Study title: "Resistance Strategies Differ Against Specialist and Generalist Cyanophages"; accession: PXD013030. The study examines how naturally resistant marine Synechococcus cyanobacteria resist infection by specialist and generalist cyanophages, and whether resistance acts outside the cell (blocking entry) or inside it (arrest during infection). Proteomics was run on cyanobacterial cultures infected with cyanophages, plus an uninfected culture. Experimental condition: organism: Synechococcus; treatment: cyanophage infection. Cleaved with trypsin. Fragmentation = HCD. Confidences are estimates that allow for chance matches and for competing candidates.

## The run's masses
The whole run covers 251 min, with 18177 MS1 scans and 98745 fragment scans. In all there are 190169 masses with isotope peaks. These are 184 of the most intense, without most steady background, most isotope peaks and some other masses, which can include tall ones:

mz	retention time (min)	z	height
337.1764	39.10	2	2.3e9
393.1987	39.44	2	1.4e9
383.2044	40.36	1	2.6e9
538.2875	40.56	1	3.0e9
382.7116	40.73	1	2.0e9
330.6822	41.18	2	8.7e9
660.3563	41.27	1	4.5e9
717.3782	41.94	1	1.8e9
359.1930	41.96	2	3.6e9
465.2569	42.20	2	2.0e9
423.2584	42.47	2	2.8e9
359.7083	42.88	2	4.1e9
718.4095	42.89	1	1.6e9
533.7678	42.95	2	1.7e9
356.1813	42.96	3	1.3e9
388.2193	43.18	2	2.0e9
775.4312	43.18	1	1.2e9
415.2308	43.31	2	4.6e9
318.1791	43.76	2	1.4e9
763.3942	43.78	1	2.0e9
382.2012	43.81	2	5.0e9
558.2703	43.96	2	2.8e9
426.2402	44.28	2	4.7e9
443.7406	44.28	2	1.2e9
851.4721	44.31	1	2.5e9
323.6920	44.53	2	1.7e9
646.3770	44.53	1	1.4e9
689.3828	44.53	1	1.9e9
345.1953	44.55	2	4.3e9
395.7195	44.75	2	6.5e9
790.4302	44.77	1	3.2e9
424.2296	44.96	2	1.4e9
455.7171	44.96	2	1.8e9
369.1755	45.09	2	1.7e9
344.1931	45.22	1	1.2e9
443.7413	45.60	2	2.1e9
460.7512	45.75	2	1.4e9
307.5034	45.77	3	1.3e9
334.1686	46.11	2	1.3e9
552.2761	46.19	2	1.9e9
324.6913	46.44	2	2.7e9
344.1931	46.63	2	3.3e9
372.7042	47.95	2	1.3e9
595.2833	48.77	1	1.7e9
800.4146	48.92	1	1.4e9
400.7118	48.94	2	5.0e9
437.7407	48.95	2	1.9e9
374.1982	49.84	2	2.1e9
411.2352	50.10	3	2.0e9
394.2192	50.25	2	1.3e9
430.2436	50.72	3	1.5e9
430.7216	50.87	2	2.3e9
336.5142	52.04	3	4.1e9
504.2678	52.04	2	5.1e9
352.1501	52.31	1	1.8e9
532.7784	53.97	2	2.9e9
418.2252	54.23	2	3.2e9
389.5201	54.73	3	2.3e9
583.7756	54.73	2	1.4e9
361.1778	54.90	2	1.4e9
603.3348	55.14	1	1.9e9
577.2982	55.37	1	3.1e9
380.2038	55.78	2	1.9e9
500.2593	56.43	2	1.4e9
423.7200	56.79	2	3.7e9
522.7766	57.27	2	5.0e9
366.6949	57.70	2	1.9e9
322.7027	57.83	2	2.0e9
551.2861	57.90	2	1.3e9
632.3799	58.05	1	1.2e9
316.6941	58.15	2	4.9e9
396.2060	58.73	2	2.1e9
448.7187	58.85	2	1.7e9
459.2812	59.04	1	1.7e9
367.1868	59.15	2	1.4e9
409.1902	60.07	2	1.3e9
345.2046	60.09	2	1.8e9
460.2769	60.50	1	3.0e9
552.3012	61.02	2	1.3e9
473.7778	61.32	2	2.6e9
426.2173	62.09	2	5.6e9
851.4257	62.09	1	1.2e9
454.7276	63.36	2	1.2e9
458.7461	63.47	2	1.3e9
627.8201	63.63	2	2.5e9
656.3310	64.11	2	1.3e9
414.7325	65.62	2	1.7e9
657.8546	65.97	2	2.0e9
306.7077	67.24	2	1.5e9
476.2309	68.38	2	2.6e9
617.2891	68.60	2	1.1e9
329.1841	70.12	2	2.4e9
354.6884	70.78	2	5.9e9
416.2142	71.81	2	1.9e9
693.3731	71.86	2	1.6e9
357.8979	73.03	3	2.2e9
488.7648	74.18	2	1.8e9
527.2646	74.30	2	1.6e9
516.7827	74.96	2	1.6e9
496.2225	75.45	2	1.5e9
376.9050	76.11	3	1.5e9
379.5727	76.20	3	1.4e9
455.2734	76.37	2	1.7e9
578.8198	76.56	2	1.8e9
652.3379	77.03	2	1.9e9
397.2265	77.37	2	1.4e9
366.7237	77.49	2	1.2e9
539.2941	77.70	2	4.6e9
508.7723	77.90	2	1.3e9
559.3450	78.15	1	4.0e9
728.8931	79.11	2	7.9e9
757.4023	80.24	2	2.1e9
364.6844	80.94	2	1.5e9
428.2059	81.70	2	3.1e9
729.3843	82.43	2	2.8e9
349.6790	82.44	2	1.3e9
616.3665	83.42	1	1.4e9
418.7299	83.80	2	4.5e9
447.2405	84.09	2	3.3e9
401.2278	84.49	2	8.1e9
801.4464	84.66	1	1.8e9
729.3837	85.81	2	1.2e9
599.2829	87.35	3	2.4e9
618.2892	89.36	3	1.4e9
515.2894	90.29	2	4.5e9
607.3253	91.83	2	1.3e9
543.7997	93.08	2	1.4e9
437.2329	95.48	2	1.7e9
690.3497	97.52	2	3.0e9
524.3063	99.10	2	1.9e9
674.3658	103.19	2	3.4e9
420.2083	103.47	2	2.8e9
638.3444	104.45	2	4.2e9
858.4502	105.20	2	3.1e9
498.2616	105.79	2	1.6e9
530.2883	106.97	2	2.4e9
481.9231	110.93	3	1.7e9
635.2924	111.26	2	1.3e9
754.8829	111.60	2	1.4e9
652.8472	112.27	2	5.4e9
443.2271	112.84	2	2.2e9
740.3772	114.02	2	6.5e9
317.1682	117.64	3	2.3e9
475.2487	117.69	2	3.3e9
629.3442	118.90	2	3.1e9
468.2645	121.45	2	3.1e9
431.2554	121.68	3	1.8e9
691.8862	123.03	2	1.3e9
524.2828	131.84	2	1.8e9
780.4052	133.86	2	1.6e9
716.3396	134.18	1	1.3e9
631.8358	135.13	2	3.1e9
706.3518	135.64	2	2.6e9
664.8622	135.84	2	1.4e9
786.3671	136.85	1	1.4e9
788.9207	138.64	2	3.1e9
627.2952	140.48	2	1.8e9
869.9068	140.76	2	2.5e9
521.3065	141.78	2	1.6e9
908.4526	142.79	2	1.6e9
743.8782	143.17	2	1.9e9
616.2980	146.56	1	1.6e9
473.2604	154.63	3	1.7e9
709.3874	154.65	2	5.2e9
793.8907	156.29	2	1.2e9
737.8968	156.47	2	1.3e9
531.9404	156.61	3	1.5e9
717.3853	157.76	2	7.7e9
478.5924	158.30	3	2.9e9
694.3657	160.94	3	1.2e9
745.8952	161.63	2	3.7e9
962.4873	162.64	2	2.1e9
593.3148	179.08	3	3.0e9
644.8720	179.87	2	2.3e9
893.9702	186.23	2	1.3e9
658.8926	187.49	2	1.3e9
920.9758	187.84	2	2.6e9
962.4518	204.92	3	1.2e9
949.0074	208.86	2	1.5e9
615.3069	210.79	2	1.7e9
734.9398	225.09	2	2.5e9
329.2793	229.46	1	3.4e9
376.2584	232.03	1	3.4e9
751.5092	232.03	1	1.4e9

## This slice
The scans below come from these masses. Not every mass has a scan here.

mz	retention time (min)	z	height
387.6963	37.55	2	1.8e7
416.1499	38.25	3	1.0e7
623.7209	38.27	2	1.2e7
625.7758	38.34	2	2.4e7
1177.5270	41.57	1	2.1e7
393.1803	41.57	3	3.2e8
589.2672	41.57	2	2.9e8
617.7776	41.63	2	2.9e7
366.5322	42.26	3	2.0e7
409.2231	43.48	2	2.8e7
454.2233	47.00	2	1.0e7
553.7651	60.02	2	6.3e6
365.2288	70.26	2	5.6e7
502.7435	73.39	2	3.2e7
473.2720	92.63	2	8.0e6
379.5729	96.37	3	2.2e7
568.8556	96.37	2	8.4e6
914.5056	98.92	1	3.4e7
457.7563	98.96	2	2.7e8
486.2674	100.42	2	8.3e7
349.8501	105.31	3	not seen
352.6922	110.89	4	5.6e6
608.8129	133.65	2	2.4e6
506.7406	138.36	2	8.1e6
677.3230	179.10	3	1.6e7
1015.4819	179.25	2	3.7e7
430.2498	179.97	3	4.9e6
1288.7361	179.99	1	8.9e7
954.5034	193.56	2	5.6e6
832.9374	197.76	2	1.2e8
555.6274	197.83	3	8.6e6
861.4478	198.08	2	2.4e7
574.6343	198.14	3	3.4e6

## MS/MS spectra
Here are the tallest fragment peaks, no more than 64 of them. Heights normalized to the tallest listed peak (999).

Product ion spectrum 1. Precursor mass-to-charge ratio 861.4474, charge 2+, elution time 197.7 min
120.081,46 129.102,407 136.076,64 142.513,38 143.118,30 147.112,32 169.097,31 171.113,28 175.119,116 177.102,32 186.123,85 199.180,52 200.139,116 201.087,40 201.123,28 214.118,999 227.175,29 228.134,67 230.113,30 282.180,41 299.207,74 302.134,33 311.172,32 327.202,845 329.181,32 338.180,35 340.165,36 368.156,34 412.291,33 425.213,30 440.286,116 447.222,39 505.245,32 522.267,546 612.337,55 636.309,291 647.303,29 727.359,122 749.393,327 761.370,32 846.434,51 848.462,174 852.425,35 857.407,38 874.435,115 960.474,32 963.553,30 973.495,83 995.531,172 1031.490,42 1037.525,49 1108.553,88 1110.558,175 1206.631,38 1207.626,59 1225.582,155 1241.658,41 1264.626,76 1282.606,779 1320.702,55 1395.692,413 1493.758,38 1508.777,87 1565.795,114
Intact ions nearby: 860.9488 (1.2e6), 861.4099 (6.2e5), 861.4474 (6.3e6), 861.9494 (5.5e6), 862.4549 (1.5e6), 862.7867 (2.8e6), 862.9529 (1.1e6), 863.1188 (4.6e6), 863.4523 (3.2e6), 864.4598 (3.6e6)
Peak assignments: y1 at 175.119; y2 at 338.180; y3 at 425.213; y4 at 522.267; y5 at 636.309; y6 at 749.393; y7 at 848.462; y8 at 995.531; y9 at 1110.558; y10 at 1225.582; y11 at 1282.606; y12 at 1395.692; y13 at 1508.777; y14 at 1565.795; b2 at 214.118; b3 at 327.202; b4 at 440.286; b6 at 612.337; b7 at 727.359; b8 at 874.435; b9 at 973.495; y4-NH3 at 505.245; a1 at 129.102; a2 at 186.123; a3 at 299.207; a4 at 412.291; a8 at 846.434; GL-CO internal at 143.118; GL internal at 171.113; LL-CO internal at 199.180; LN-CO internal at 200.139; LL internal at 227.175; LN internal at 228.134; immonium F at 120.081; immonium Y at 136.076
Peptide call: (cam)-VGLLGDDFVLNPSYR
Match probability: 90%

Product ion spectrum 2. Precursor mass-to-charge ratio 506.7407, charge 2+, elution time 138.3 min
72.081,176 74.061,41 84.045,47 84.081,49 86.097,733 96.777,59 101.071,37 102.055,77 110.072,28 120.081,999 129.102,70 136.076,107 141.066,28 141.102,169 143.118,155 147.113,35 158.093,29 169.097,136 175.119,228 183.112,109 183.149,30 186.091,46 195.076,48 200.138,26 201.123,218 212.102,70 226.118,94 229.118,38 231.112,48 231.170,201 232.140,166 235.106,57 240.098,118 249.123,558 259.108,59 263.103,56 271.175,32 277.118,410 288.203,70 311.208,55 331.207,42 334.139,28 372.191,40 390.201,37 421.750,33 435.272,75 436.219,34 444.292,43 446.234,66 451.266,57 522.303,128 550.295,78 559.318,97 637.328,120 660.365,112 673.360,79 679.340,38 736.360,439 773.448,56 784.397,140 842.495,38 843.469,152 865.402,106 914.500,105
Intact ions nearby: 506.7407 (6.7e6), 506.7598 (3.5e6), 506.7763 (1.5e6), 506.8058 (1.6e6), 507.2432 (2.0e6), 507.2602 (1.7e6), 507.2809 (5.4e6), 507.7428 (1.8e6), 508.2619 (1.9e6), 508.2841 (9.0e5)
Peak assignments: y1 at 175.119; y2 at 288.203; y3 at 435.272; y4 at 550.295; y5 at 679.340; y6 at 736.360; y7 at 865.402; b2 at 277.118; b3 at 334.139; y1-NH3 at 158.093; y2-NH3 at 271.175; b2-H2O at 259.108; a2 at 249.123; DF-CO internal at 235.106; DF internal at 263.103; immonium E-H2O at 84.045; immonium L/I at 86.097; immonium E at 102.055; immonium F at 120.081
Peptide call: FEGEDFLR
Match probability: 99%

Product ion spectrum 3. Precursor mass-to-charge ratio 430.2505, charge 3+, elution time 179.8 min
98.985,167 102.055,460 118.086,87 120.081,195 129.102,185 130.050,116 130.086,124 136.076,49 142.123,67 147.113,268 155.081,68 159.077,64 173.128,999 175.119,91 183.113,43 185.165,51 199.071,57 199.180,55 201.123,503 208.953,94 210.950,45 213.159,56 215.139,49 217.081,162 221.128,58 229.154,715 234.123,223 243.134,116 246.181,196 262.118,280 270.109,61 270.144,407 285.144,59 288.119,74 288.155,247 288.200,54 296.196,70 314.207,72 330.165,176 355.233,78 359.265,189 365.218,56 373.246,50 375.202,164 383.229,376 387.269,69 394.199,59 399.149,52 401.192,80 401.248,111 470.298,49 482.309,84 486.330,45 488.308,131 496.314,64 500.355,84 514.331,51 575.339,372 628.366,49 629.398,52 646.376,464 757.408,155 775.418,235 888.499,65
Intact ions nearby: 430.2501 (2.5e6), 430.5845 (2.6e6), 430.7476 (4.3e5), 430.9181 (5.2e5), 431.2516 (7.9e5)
Peak assignments: y1 at 147.113; y2 at 246.181; y3 at 359.265; y4 at 488.308; y5 at 575.339; y6 at 646.376; y7 at 775.418; y8 at 888.499; b2 at 201.123; b3 at 288.155; y1-H2O at 129.102; y1-NH3 at 130.086; y2-NH3 at 229.154; y4-H2O at 470.298; y6-H2O at 628.366; y7-H2O at 757.408; b2-H2O at 183.113; b3-H2O at 270.144; b4-H2O at 383.229; b5-H2O at 496.314; a2 at 173.128; AS internal at 159.077; LV-CO internal at 185.165; SE-H2O internal at 199.071; LV internal at 213.159; LE-CO internal at 215.139; SE internal at 217.081; LE internal at 243.134; EAS-H2O internal at 270.109; EAS internal at 288.119; LSL-H2O internal at 296.196; LSL internal at 314.207; SEL internal at 330.165; immonium E at 102.055
Peptide call: SLSLLEASELVK
Match probability: 99%

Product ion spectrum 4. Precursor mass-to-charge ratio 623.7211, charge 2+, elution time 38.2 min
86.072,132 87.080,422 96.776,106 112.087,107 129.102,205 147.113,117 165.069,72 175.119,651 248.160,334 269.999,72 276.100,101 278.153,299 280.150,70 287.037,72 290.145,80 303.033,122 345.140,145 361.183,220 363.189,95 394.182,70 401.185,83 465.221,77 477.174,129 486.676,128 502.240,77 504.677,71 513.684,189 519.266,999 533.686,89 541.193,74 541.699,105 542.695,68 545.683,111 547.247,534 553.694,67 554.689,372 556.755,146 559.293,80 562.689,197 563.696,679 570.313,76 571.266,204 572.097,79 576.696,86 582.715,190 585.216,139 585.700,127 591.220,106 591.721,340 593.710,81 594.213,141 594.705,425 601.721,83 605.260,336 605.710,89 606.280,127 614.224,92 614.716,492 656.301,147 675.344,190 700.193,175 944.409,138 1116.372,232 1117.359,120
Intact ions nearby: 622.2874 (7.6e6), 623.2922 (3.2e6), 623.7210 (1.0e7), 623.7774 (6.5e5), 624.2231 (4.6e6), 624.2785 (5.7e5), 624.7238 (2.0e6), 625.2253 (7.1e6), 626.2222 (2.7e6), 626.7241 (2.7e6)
Peak assignments: y1 at 175.119; y2 at 290.145; y3 at 361.183; y5 at 547.247; y6 at 675.344; b2 at 276.100; b5 at 572.097; b6 at 700.193; y10-H2O(2+) at 541.193; prec-CH4SO(2+) at 591.721; prec-H2O(2+) at 614.716; immonium R-NH3 at 112.087
Peptide call: M(ox)QAGDKGEADR with an iron(III) ion in place of three protons (+52.911 Da) (unlocalised)
Match probability: 90%

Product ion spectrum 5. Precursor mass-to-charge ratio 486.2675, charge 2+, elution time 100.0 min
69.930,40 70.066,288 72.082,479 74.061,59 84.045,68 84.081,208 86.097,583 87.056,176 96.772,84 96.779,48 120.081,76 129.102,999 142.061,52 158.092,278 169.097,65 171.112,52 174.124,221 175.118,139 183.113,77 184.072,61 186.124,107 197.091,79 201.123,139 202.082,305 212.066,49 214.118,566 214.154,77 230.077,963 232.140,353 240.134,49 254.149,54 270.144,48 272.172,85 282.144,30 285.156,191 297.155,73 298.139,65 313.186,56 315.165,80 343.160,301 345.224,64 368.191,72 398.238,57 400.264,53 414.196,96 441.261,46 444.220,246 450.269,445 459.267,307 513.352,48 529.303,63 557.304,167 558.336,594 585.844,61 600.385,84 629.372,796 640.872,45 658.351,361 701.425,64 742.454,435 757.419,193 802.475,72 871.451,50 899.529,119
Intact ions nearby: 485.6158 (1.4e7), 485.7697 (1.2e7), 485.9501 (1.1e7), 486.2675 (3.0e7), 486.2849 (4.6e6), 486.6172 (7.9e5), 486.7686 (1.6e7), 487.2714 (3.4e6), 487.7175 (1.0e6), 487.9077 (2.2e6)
Peak assignments: y1 at 175.118; y2 at 232.140; y3 at 345.224; y4 at 459.267; y5 at 558.336; y6 at 629.372; y7 at 742.454; b2 at 230.077; b3 at 343.160; b4 at 414.196; y1-NH3 at 158.092; b2-H2O at 212.066; a1 at 87.056; a2 at 202.082; a3 at 315.165; AV internal at 171.112; VN-CO internal at 186.124; VN internal at 214.118; AVN internal at 285.156; LAVN internal at 398.238; immonium V at 72.082; immonium L/I at 86.097
Peptide call: (cam)-GDLAVNIGR
Match probability: 70%
Close rivals: GD(cam)LAVNIGR [5%]

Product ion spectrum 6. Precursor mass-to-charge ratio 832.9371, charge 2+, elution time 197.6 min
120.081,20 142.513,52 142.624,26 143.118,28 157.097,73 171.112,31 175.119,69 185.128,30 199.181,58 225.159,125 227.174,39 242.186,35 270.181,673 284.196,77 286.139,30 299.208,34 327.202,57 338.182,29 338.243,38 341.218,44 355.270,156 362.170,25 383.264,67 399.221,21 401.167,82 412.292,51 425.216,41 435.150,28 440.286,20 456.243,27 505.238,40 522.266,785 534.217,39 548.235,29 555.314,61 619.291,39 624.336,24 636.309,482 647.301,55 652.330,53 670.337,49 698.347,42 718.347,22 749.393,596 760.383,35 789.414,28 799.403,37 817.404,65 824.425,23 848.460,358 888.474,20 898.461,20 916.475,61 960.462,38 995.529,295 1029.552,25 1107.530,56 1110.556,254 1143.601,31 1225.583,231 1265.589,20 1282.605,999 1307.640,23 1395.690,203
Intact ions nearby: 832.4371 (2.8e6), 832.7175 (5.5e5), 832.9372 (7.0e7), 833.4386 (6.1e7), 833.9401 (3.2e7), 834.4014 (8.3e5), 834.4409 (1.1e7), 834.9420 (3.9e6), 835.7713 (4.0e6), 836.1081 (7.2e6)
Relative to scan 1, this peptide measures about 57.02 Da lighter. The peaks in common include scan 1's y5, y6, y7, y8, y9, y10, y11 and y12. Shifted by that mass: that scan's b2 to 157.097, b3 to 270.181, b4 to 383.264, b6 to 555.314, b7 to 670.337.
Peak assignments: y1 at 175.119; y2 at 338.182; y3 at 425.216; y4 at 522.266; y5 at 636.309; y6 at 749.393; y7 at 848.460; y8 at 995.529; y9 at 1110.556; y10 at 1225.583; y11 at 1282.605; y12 at 1395.690; y12(2+) at 698.347; b2 at 157.097; b3 at 270.181; b4 at 383.264; b5 at 440.286; b6 at 555.314; b7 at 670.337; b8 at 817.404; b9 at 916.475; b10 at 1029.552; b11 at 1143.601; y4-NH3 at 505.238; b7-H2O at 652.330; b8-H2O at 799.403; b9-H2O at 898.461; a3 at 242.186; a4 at 355.270; a5 at 412.292; a8 at 789.414; prec-NH3(2+) at 824.425; GL-CO internal at 143.118; GL internal at 171.112; LL-CO internal at 199.181; LL internal at 227.174; GLL internal at 284.196; LGD internal at 286.139; VLN internal at 327.202; GLLG internal at 341.218; DFV internal at 362.170; LLGD internal at 399.221; LGDD internal at 401.167; GDDF internal at 435.150; immonium F at 120.081
Peptide call: VGLLGDDFVLNPSYR
Match probability: 99%

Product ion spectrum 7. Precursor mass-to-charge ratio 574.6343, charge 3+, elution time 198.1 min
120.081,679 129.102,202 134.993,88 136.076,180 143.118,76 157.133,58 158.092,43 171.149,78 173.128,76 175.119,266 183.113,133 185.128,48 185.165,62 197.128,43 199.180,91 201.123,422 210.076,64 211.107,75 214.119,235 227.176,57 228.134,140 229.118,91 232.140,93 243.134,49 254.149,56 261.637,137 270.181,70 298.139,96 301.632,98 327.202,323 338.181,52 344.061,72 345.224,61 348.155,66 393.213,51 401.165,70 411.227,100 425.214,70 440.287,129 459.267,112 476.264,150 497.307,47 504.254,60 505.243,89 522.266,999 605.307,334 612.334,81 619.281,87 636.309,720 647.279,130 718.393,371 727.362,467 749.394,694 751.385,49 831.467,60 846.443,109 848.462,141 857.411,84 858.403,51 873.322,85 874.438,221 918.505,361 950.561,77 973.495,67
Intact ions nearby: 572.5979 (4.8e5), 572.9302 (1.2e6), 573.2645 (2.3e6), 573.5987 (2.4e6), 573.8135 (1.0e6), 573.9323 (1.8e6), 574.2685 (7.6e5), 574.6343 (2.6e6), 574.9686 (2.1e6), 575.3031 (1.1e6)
Same neutral mass as scan 1, at another charge and at about the same time. Shared peaks include scan 1's b9, y1, y2, y3, y4, y5, y6 and y7.
Peak assignments: y1 at 175.119; y2 at 338.181; y3 at 425.214; y4 at 522.266; y4(2+) at 261.637; y5 at 636.309; y6 at 749.394; y7 at 848.462; b2 at 214.119; b3 at 327.202; b4 at 440.287; b5 at 497.307; b6 at 612.334; b7 at 727.362; b8 at 874.438; b9 at 973.495; y1-NH3 at 158.092; y4-H2O at 504.254; y4-NH3 at 505.243; y5-NH3 at 619.281; a1 at 129.102; LL-CO internal at 199.180; LL internal at 227.176; LN internal at 228.134; PSY internal at 348.155; LGDD internal at 401.165; immonium F at 120.081; immonium Y at 136.076
Peptide call: (cam)-VGLLGDDFVLNPSYR
Match probability: 70%

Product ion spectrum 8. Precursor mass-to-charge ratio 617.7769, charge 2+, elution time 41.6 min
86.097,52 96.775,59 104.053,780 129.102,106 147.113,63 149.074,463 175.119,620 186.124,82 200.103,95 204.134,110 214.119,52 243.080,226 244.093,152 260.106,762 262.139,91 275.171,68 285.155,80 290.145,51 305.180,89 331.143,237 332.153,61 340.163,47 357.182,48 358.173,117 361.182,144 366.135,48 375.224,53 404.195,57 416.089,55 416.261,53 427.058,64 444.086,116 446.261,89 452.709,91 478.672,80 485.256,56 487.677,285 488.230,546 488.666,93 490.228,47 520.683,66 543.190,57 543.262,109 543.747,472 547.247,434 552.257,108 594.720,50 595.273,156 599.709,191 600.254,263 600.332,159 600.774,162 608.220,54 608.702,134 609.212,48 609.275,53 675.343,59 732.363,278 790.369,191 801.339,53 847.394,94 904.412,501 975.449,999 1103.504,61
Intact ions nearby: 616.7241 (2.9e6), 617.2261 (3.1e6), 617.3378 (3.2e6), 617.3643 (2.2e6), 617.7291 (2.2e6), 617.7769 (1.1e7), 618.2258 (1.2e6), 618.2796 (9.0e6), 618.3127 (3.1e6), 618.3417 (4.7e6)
Relative to scan 4, this peptide measures about 11.89 Da lighter. The peaks in common include scan 4's y1, y2, y3 and y5.
Peak assignments: y1 at 175.119; y2 at 290.145; y3 at 361.182; y4 at 490.228; y5 at 547.247; y6 at 732.363; y7 at 847.394; y8 at 904.412; y8(2+) at 452.709; y9 at 975.449; y9(2+) at 488.230; y10 at 1103.504; y10(2+) at 552.257; b2 at 260.106; b3 at 331.143; y6-NH3(2+) at 358.173; y10-NH3(2+) at 543.747; b2-NH3 at 243.080; QA internal at 200.103; AGD internal at 244.093; immonium M at 104.053
Peptide call: MQAGDK(cam)GEADR
Match probability: 60%
Close rivals: MQAGD(cam)KGEADR [15%]

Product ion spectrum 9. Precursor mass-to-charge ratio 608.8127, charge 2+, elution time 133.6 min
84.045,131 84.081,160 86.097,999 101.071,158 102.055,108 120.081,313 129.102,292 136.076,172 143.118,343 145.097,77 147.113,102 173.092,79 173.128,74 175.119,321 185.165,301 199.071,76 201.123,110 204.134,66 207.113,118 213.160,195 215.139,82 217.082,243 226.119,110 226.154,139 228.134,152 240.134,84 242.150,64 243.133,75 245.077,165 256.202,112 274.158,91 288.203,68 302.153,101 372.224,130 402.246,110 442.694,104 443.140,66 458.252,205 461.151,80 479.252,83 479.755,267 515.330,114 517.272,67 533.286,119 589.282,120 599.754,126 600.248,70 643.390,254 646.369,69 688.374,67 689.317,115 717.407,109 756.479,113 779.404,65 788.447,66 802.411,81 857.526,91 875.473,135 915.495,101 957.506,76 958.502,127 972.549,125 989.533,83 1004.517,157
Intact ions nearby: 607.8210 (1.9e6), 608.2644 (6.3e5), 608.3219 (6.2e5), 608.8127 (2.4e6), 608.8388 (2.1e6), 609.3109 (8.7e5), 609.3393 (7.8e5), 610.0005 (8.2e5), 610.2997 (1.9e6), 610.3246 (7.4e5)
Peak assignments: y1 at 175.119; y2 at 288.203; y3 at 402.246; y4 at 515.330; y5 at 643.390; y6 at 756.479; y7 at 857.526; y8 at 972.549; b2 at 245.077; b4 at 461.151; b4-H2O at 443.140; a2 at 217.082; immonium E-H2O at 84.045; immonium L/I at 86.097; immonium Q at 101.071; immonium E at 102.055
Peptide call: DEDTLQINIR
Match probability: 99%

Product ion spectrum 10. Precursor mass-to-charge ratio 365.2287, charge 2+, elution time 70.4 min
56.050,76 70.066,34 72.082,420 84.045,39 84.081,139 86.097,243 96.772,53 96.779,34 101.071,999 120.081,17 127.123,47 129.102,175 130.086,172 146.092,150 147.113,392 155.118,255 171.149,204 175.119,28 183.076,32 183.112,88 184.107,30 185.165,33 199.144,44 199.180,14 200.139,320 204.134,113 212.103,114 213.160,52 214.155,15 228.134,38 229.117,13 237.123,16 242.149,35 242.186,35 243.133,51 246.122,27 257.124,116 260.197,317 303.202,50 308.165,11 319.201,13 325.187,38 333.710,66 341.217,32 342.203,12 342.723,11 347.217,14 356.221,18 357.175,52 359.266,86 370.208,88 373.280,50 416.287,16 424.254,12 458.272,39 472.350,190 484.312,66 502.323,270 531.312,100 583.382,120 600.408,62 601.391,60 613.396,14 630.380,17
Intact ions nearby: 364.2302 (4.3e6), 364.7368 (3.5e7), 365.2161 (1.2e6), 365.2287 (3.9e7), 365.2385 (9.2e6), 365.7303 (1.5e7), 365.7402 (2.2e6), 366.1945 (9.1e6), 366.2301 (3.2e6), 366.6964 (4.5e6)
Peak assignments: y1 at 147.113; y2 at 260.197; y3 at 373.280; y4 at 502.323; b3 at 228.134; b4 at 357.175; y1-H2O at 129.102; y1-NH3 at 130.086; y2-H2O at 242.186; y4-H2O at 484.312; a3 at 200.139; prec-H2O(2+) at 356.221; immonium E-H2O at 84.045; immonium K-NH3 at 84.081; immonium L/I at 86.097
Peptide call: GGLELLK
Match probability: 65%

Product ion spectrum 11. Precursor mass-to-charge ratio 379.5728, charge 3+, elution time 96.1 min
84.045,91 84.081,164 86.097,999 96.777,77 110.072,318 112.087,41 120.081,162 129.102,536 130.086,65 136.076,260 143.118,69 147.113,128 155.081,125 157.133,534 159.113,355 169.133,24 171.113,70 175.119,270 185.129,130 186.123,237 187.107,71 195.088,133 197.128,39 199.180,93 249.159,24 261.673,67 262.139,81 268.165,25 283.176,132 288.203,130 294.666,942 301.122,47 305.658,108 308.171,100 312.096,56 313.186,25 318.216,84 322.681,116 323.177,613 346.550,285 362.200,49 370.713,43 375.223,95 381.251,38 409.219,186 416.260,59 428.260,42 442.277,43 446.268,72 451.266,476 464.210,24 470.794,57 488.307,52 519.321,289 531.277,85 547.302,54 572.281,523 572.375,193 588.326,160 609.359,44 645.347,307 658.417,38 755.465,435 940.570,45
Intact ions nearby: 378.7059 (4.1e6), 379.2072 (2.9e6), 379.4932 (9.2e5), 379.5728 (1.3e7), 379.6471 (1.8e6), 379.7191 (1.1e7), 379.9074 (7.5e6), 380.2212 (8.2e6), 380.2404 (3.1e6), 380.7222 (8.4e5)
Peak assignments: y1 at 147.113; y2 at 262.139; y3 at 375.223; y4 at 488.307; y6 at 658.417; y7 at 755.465; y9(2+) at 470.794; y10(2+) at 519.321; y10(3+) at 346.550; b2 at 197.128; y1-H2O at 129.102; y1-NH3 at 130.086; a2 at 169.133; PGL internal at 268.165; PGK internal at 283.176; PGLL internal at 381.251; PGLLLD internal at 609.359; immonium K-NH3 at 84.081; immonium L/I at 86.097
Peptide call: VPGKPGLLLDK
Match probability: 99%

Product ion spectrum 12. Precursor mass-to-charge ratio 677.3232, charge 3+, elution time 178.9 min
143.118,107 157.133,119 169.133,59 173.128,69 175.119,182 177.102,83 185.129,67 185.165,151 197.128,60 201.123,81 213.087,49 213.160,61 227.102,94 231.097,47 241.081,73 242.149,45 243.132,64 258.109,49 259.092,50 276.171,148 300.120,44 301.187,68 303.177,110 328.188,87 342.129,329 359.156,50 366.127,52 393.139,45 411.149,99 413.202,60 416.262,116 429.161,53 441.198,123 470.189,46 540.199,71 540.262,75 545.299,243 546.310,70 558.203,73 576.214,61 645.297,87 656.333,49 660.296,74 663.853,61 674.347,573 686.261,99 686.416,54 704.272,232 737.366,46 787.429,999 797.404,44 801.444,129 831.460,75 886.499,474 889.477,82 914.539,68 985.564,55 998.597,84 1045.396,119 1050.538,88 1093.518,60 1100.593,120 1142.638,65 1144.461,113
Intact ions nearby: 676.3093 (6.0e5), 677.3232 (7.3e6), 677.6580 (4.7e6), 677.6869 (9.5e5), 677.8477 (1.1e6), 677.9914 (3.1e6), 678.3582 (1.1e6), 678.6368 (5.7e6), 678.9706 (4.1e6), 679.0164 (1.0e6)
Peak assignments: y1 at 175.119; y2 at 303.177; y3 at 416.262; y4 at 545.299; y5 at 674.347; y6 at 787.429; y7 at 886.499; y8 at 985.564; y9 at 1100.593; y11(2+) at 663.853; b2 at 259.092; b5 at 576.214; b6 at 704.272; b9 at 1045.396; b10 at 1144.461; y5-H2O at 656.333; b2-H2O at 241.081; b4-H2O at 429.161; b5-H2O at 558.203; b6-H2O at 686.261; a2 at 231.097; VI-CO internal at 185.165; VI internal at 213.160; PE internal at 227.102; LQ internal at 242.149; IE internal at 243.132; EQ internal at 258.109; PED internal at 342.129; TEQ internal at 359.156; PEDV internal at 441.198; QPED internal at 470.189; PEDVV internal at 540.262
Peptide call: EESTEQPEDVVIEELQR
Match probability: 99%

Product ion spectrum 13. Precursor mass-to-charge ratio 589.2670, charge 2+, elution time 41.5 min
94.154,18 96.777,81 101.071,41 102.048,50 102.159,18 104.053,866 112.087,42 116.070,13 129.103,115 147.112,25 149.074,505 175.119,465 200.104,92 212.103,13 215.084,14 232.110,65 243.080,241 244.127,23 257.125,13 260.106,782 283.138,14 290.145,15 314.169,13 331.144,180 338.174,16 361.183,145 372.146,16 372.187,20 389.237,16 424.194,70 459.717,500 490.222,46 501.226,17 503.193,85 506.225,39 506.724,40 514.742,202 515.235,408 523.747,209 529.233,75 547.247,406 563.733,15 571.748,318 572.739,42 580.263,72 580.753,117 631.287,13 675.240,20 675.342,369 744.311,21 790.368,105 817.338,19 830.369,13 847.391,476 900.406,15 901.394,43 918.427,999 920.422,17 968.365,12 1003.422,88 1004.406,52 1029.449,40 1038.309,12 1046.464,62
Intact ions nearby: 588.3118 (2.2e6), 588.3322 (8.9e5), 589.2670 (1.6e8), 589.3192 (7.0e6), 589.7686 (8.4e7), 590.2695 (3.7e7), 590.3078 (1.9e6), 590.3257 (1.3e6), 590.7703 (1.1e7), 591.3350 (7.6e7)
Compared with scan 4, the neutral mass is about 68.91 Da lighter. Recurring here: scan 4's y1, y2, y3, y5 and y6. Shifted by that mass: scan 4's b5 to 503.193, b6 to 631.287.
Peak assignments: y1 at 175.119; y2 at 290.145; y3 at 361.183; y4 at 490.222; y5 at 547.247; y6 at 675.342; y6(2+) at 338.174; y7 at 790.368; y8 at 847.391; y8(2+) at 424.194; y9 at 918.427; y9(2+) at 459.717; y10(2+) at 523.747; b2 at 260.106; b3 at 331.144; b5 at 503.193; b6 at 631.287; b10 at 1003.422; y5-H2O at 529.233; y8-NH3 at 830.369; y9-NH3 at 901.394; y10-H2O(2+) at 514.742; y10-NH3(2+) at 515.235; b2-NH3 at 243.080; a2 at 232.110; prec-H2O(2+) at 580.263; prec-NH3(2+) at 580.753; QA internal at 200.104; DK internal at 244.127; QAG internal at 257.125; AGDK internal at 372.187; immonium Q at 101.071; immonium M at 104.053; immonium R-NH3 at 112.087
Peptide call: MQAGDKGEADR
Match probability: 99%

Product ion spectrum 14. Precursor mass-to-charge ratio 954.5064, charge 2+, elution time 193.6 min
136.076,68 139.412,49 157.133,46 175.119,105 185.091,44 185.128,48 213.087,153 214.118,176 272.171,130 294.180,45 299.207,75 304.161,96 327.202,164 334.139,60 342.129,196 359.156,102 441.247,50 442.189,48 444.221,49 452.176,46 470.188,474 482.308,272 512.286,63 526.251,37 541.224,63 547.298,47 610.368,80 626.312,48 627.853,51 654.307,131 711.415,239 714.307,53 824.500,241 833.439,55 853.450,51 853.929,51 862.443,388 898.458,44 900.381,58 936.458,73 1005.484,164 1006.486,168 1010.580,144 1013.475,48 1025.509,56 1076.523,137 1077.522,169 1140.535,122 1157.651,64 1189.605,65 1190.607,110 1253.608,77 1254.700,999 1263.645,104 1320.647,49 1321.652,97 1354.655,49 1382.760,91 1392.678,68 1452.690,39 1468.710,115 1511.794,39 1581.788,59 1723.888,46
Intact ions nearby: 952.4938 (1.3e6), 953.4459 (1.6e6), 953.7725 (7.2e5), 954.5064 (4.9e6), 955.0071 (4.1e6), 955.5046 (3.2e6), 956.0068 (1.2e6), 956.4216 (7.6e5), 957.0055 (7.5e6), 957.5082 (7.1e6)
Peak assignments: y1 at 175.119; y2 at 272.171; y4 at 482.308; y5 at 610.368; y6 at 711.415; y7 at 824.500; y8 at 1010.580; y9 at 1157.651; y10 at 1254.700; y10(2+) at 627.853; y11 at 1382.760; y12 at 1511.794; y14 at 1723.888; y14(2+) at 862.443; b2 at 185.128; b5 at 526.251; b6 at 654.307; y14-NH3(2+) at 853.929; a2 at 157.133; a6 at 626.312; PD-CO internal at 185.091; PD internal at 213.087; PDE internal at 342.129; PDEQ internal at 470.188; PDEQPF internal at 714.307
Peptide call: LAPDEQPFWITQPLPR
Match probability: 99%
Likely interfering peptide: YSTYAMLAGDTSILDER, charge 2, m/z 953.44; its peaks: y2 at 304.161; y7 at 833.439; y9 at 1005.484; y10 at 1076.523; y11 at 1189.605; y12 at 1320.647

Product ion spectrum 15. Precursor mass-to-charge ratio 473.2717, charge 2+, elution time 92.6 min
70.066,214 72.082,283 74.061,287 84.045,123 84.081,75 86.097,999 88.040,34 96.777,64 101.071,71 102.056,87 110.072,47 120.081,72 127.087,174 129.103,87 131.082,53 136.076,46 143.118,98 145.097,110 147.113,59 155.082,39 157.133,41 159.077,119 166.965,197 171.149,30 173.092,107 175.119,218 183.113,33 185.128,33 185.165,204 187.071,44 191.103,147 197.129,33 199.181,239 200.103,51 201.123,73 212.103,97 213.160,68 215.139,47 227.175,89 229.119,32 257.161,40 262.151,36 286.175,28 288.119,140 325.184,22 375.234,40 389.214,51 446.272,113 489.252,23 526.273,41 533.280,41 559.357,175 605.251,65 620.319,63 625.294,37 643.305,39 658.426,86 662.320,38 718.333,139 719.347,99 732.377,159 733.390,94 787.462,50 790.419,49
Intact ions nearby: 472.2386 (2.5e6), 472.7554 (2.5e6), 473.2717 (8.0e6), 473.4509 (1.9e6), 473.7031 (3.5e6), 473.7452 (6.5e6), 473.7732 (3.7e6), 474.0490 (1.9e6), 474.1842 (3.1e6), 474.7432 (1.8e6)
Peak assignments: y1 at 175.119; y2 at 262.151; y3 at 375.234; y4 at 446.272; y5 at 559.357; y6 at 658.426; y7 at 787.462; b2 at 159.077; b3 at 288.119; a1 at 74.061; a2 at 131.082; immonium V at 72.082; immonium E-H2O at 84.045; immonium L/I at 86.097; immonium E at 102.056
Peptide call: TGEVLAISR
Match probability: 99%

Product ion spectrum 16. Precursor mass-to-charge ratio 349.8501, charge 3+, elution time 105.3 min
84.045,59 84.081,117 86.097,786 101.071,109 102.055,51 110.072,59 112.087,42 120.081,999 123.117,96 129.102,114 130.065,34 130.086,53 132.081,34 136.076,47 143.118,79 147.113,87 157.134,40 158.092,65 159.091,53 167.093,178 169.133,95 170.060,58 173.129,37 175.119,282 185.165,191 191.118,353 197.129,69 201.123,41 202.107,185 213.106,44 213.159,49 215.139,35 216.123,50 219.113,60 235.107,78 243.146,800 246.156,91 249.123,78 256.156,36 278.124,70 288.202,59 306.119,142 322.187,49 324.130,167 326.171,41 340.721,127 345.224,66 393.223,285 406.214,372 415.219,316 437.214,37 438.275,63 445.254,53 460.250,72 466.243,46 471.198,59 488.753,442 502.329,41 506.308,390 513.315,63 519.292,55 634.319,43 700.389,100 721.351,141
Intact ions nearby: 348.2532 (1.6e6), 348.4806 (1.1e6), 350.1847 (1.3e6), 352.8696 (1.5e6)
Peak assignments: y1 at 175.119; y2 at 246.156; y3 at 393.223; y4 at 506.308; y5 at 700.389; y6(2+) at 415.219; y7(2+) at 488.753; y7(3+) at 326.171; b2 at 219.113; b7(2+) at 437.214; y1-NH3 at 158.092; y6-H2O(2+) at 406.214; a2 at 191.118; EH(cam)-H2O internal at 306.119; EH(cam) internal at 324.130; FEH(cam) internal at 471.198; immonium E-H2O at 84.045; immonium L/I at 86.097; immonium E at 102.055; immonium H at 110.072; immonium R-NH3 at 112.087; immonium F at 120.081
Peptide call: AFEH(cam)IFAR
Match probability: 50%
Close rivals: AFE(cam)HIFAR [20%]

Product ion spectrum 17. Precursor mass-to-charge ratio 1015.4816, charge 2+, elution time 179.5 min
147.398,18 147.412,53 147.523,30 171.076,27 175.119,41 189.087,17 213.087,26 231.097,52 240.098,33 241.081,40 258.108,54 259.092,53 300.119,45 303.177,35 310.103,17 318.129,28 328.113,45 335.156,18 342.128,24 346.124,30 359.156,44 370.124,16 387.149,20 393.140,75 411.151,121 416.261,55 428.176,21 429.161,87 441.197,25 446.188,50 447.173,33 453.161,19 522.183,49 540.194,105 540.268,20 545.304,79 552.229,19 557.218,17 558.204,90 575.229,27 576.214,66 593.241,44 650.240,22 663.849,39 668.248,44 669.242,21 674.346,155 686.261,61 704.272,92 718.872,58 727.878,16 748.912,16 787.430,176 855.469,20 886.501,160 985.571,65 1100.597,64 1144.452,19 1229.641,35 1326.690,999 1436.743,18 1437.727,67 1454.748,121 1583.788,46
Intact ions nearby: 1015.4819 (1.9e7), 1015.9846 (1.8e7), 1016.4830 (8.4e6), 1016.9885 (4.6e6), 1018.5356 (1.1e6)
Same neutral mass as scan 12, in a different charge state. The peaks in common include scan 12's y3, y4, y5, y6, y7, y8, y9 and y11(2+).
Peak assignments: y1 at 175.119; y2 at 303.177; y3 at 416.261; y4 at 545.304; y5 at 674.346; y6 at 787.430; y7 at 886.501; y8 at 985.571; y9 at 1100.597; y10 at 1229.641; y11 at 1326.690; y11(2+) at 663.849; y12 at 1454.748; y12(2+) at 727.878; y13 at 1583.788; b2 at 259.092; b3 at 346.124; b4 at 447.173; b5 at 576.214; b6 at 704.272; y12-H2O at 1436.743; y12-NH3 at 1437.727; y12-H2O(2+) at 718.872; b2-H2O at 241.081; b3-H2O at 328.113; b4-H2O at 429.161; b5-H2O at 558.204; b6-H2O at 686.261; a2 at 231.097; a3 at 318.129; ST-H2O internal at 171.076; ST internal at 189.087; EQ-H2O internal at 240.098; EQ internal at 258.108; PED internal at 342.128; TEQ internal at 359.156; PEDV internal at 441.197; STEQ internal at 446.188; PEDVV internal at 540.268
Peptide call: EESTEQPEDVVIEELQR
Match probability: 99%

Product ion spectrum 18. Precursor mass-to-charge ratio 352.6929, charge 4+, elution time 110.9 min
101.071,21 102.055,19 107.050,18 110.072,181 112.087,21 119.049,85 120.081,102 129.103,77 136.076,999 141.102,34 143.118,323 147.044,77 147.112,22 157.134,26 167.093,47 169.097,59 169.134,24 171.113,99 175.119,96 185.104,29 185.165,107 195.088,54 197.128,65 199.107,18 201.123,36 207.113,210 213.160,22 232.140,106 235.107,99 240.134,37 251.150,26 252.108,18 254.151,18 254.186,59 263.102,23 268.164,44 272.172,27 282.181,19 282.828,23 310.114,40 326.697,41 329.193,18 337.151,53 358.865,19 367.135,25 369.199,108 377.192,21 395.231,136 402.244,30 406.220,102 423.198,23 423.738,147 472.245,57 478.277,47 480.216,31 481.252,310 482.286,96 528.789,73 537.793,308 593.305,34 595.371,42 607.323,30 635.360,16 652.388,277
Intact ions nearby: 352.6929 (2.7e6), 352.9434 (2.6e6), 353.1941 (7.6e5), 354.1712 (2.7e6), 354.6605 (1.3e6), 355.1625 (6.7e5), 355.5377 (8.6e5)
Peak assignments: y1 at 175.119; y2 at 232.140; y3 at 369.199; y3(2+) at 185.104; y4 at 482.286; y5 at 595.371; y6 at 652.388; y6(2+) at 326.697; y7(2+) at 395.231; y8(2+) at 423.738; y8(3+) at 282.828; y9(2+) at 481.252; y10(2+) at 537.793; y10(3+) at 358.865; b2 at 235.107; y6-NH3 at 635.360; y9-H2O(2+) at 472.245; y10-H2O(2+) at 528.789; a2 at 207.113; AV-CO internal at 143.118; GH-CO internal at 167.093; AV internal at 171.113; VL-CO internal at 185.165; GH internal at 195.088; VL internal at 213.160; LH internal at 251.150; GHG internal at 252.108; DGH internal at 310.114; DGHG internal at 367.135; LDGH internal at 423.198; immonium H at 110.072; immonium R-NH3 at 112.087; immonium Y at 136.076
Peptide call: YAVLDGHGLLHGR
Match probability: 99%

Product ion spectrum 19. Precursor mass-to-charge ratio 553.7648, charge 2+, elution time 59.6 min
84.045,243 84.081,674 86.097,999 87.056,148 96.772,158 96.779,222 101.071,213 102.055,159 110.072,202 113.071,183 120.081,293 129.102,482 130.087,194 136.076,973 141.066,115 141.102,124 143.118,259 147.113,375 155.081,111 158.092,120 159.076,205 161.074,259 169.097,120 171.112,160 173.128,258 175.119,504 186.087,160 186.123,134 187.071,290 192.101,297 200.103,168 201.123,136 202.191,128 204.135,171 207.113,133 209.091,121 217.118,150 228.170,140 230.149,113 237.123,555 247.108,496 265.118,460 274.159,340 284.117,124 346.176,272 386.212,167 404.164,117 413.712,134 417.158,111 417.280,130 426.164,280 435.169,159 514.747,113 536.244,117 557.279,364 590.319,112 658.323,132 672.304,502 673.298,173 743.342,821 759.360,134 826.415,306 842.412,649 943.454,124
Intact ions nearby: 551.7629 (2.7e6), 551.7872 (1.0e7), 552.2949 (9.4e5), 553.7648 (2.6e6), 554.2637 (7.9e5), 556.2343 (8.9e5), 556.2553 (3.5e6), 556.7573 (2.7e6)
Peak assignments: y1 at 175.119; y4 at 386.212; y6 at 557.279; y7 at 672.304; y8 at 743.342; y9 at 842.412; y10 at 943.454; b2 at 265.118; y1-NH3 at 158.092; b2-H2O at 247.108; b3-H2O at 346.176; a2 at 237.123; immonium N at 87.056; immonium Y at 136.076
Peptide call: YTVADGNGPGR
Match probability: 99%

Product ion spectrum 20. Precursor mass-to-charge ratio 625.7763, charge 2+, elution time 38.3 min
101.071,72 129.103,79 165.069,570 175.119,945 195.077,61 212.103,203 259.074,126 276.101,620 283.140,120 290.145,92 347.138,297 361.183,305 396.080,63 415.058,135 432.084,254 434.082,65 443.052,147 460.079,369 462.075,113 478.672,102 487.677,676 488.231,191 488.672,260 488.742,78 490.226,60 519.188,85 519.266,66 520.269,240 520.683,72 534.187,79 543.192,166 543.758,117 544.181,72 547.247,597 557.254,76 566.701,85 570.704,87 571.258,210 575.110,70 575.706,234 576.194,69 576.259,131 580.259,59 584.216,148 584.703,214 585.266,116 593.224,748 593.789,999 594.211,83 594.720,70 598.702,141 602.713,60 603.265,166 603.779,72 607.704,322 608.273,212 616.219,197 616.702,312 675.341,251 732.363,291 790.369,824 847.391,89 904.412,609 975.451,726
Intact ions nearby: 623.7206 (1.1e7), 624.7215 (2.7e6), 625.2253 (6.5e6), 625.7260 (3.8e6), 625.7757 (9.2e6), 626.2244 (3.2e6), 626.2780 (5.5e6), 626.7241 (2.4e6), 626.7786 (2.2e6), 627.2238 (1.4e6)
Relative to scan 4, this peptide measures about 4.11 Da heavier. The peaks in common include that scan's b2, y1, y2, y3 and y5.
Peak assignments: y1 at 175.119; y2 at 290.145; y3 at 361.183; y4 at 490.226; y5 at 547.247; y6 at 732.363; y7 at 847.391; y8 at 904.412; y9 at 975.451; y9(2+) at 488.231; b2 at 276.101; b3 at 347.138; b5 at 519.188; b2-CH4SO at 212.103; b2-NH3 at 259.074; b3-CH4SO at 283.140; immonium Q at 101.071
Peptide call: M(ox)QAGDK(cam)GEADR
Match probability: 70%

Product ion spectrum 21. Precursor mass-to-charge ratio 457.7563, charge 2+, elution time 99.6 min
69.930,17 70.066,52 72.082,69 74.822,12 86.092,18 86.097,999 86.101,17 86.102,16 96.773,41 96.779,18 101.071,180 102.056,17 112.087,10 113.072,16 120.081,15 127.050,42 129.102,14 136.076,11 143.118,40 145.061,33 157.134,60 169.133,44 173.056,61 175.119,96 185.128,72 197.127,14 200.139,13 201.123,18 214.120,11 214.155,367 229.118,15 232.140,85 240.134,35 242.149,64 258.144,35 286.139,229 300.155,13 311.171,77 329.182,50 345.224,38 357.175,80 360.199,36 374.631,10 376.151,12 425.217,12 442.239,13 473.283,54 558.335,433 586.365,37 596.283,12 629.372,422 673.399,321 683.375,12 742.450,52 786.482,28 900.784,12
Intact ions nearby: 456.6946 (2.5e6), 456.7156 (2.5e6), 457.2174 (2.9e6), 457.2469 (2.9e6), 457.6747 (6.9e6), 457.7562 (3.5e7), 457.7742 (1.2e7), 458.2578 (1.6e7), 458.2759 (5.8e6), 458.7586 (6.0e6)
Peak assignments: y1 at 175.119; y2 at 232.140; y3 at 345.224; y5 at 558.335; y6 at 629.372; y7 at 742.450; b2 at 173.056; b3 at 286.139; b4 at 357.175; b7 at 683.375; y4-NH3 at 442.239; a2 at 145.061; a3 at 258.144; a4 at 329.182; LA-CO internal at 157.134; LA internal at 185.128; DL-CO internal at 201.123; VN internal at 214.120; DL internal at 229.118; DLA internal at 300.155; immonium V at 72.082; immonium L/I at 86.097; immonium R-NH3 at 112.087
Peptide call: GDLAVNIGR
Match probability: 99%

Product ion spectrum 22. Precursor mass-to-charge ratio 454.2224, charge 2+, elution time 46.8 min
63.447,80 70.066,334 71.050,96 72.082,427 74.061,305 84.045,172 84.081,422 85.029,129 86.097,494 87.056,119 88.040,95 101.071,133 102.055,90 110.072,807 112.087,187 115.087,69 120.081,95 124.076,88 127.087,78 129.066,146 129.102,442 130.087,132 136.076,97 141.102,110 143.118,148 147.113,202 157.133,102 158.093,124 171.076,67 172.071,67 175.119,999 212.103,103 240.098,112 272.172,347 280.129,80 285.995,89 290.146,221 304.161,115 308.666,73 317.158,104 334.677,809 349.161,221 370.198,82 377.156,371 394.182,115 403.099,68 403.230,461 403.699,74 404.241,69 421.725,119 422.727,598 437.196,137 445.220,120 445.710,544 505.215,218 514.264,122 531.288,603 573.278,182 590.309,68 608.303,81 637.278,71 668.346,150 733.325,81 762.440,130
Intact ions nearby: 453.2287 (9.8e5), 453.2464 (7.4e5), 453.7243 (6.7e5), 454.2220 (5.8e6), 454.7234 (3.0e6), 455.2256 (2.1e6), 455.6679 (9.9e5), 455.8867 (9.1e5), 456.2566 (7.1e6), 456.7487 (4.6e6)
Peak assignments: y1 at 175.119; y2 at 290.146; y3 at 403.230; y4 at 531.288; y5 at 668.346; y5(2+) at 334.677; b2 at 240.098; b3 at 377.156; b4 at 505.215; b6 at 733.325; y1-NH3 at 158.093; y4-NH3 at 514.264; a1 at 84.045; a2 at 212.103; a3 at 349.161; prec-H2O(2+) at 445.220; prec-NH3(2+) at 445.710; QHQ internal at 394.182; immonium L/I at 86.097; immonium D at 88.040; immonium Q at 101.071; immonium H at 110.072; immonium R-NH3 at 112.087
Peptide call: (pyro)-QQHQLDR
Match probability: 99%

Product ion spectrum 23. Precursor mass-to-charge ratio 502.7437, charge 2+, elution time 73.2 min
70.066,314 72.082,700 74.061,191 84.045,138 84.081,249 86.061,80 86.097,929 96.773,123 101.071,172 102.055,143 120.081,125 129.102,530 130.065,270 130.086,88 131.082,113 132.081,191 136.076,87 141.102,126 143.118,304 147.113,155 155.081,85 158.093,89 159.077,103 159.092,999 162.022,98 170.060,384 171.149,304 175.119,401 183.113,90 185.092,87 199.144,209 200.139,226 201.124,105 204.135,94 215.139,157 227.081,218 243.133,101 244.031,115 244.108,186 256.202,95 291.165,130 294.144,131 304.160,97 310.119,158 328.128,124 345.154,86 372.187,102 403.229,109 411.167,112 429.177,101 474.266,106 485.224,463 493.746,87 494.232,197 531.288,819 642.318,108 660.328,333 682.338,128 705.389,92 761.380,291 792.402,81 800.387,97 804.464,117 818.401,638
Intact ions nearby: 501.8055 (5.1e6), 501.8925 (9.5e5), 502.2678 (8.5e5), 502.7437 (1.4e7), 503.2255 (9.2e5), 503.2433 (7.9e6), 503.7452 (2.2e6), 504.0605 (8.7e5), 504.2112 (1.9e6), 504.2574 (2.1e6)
Peak assignments: y1 at 175.119; y2 at 304.160; y3 at 403.229; y4 at 474.266; y5 at 531.288; y6 at 660.328; y7 at 761.380; y8 at 818.401; b2 at 244.108; b3 at 345.154; y1-NH3 at 158.093; y6-H2O at 642.318; y7-H2O(2+) at 372.187; y8-H2O at 800.387; prec-NH3(2+) at 494.232; immonium V at 72.082; immonium T at 74.061; immonium E-H2O at 84.045; immonium E at 102.055; immonium W at 159.092
Peptide call: WGTEGAVER
Match probability: 99%

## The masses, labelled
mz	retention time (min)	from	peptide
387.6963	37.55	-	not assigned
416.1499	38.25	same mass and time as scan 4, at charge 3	M(ox)QAGDKGEADR with an iron(III) ion in place of three protons (+52.911 Da) (unlocalised)
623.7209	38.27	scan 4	M(ox)QAGDKGEADR, carrying an iron(III) ion in place of three protons (+52.911 Da) at an undetermined site
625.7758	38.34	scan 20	M(ox)QAGDK(cam)GEADR (uncertain)
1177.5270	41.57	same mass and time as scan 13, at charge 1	MQAGDKGEADR
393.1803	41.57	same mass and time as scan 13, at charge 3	MQAGDKGEADR
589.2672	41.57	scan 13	MQAGDKGEADR
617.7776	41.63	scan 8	MQAGDK(cam)GEADR (uncertain)
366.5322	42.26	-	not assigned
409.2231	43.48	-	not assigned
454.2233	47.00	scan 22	(pyro)-QQHQLDR
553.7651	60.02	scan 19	YTVADGNGPGR
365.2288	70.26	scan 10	GGLELLK (uncertain)
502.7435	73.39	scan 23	WGTEGAVER
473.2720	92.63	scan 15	TGEVLAISR
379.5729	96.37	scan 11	VPGKPGLLLDK
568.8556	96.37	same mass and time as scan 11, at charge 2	VPGKPGLLLDK
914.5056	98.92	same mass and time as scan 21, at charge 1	GDLAVNIGR
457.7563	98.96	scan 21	GDLAVNIGR
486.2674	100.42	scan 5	(cam)-GDLAVNIGR (uncertain)
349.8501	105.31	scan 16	AFEH(cam)IFAR (uncertain)
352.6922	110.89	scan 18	YAVLDGHGLLHGR
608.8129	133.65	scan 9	DEDTLQINIR
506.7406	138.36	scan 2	FEGEDFLR
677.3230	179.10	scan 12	EESTEQPEDVVIEELQR
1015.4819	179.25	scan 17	EESTEQPEDVVIEELQR
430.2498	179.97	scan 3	SLSLLEASELVK
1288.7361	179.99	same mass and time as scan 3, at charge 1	SLSLLEASELVK
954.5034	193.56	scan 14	LAPDEQPFWITQPLPR
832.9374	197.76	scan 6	VGLLGDDFVLNPSYR
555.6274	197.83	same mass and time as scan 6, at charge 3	VGLLGDDFVLNPSYR
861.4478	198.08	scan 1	(cam)-VGLLGDDFVLNPSYR
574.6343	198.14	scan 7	(cam)-VGLLGDDFVLNPSYR (uncertain)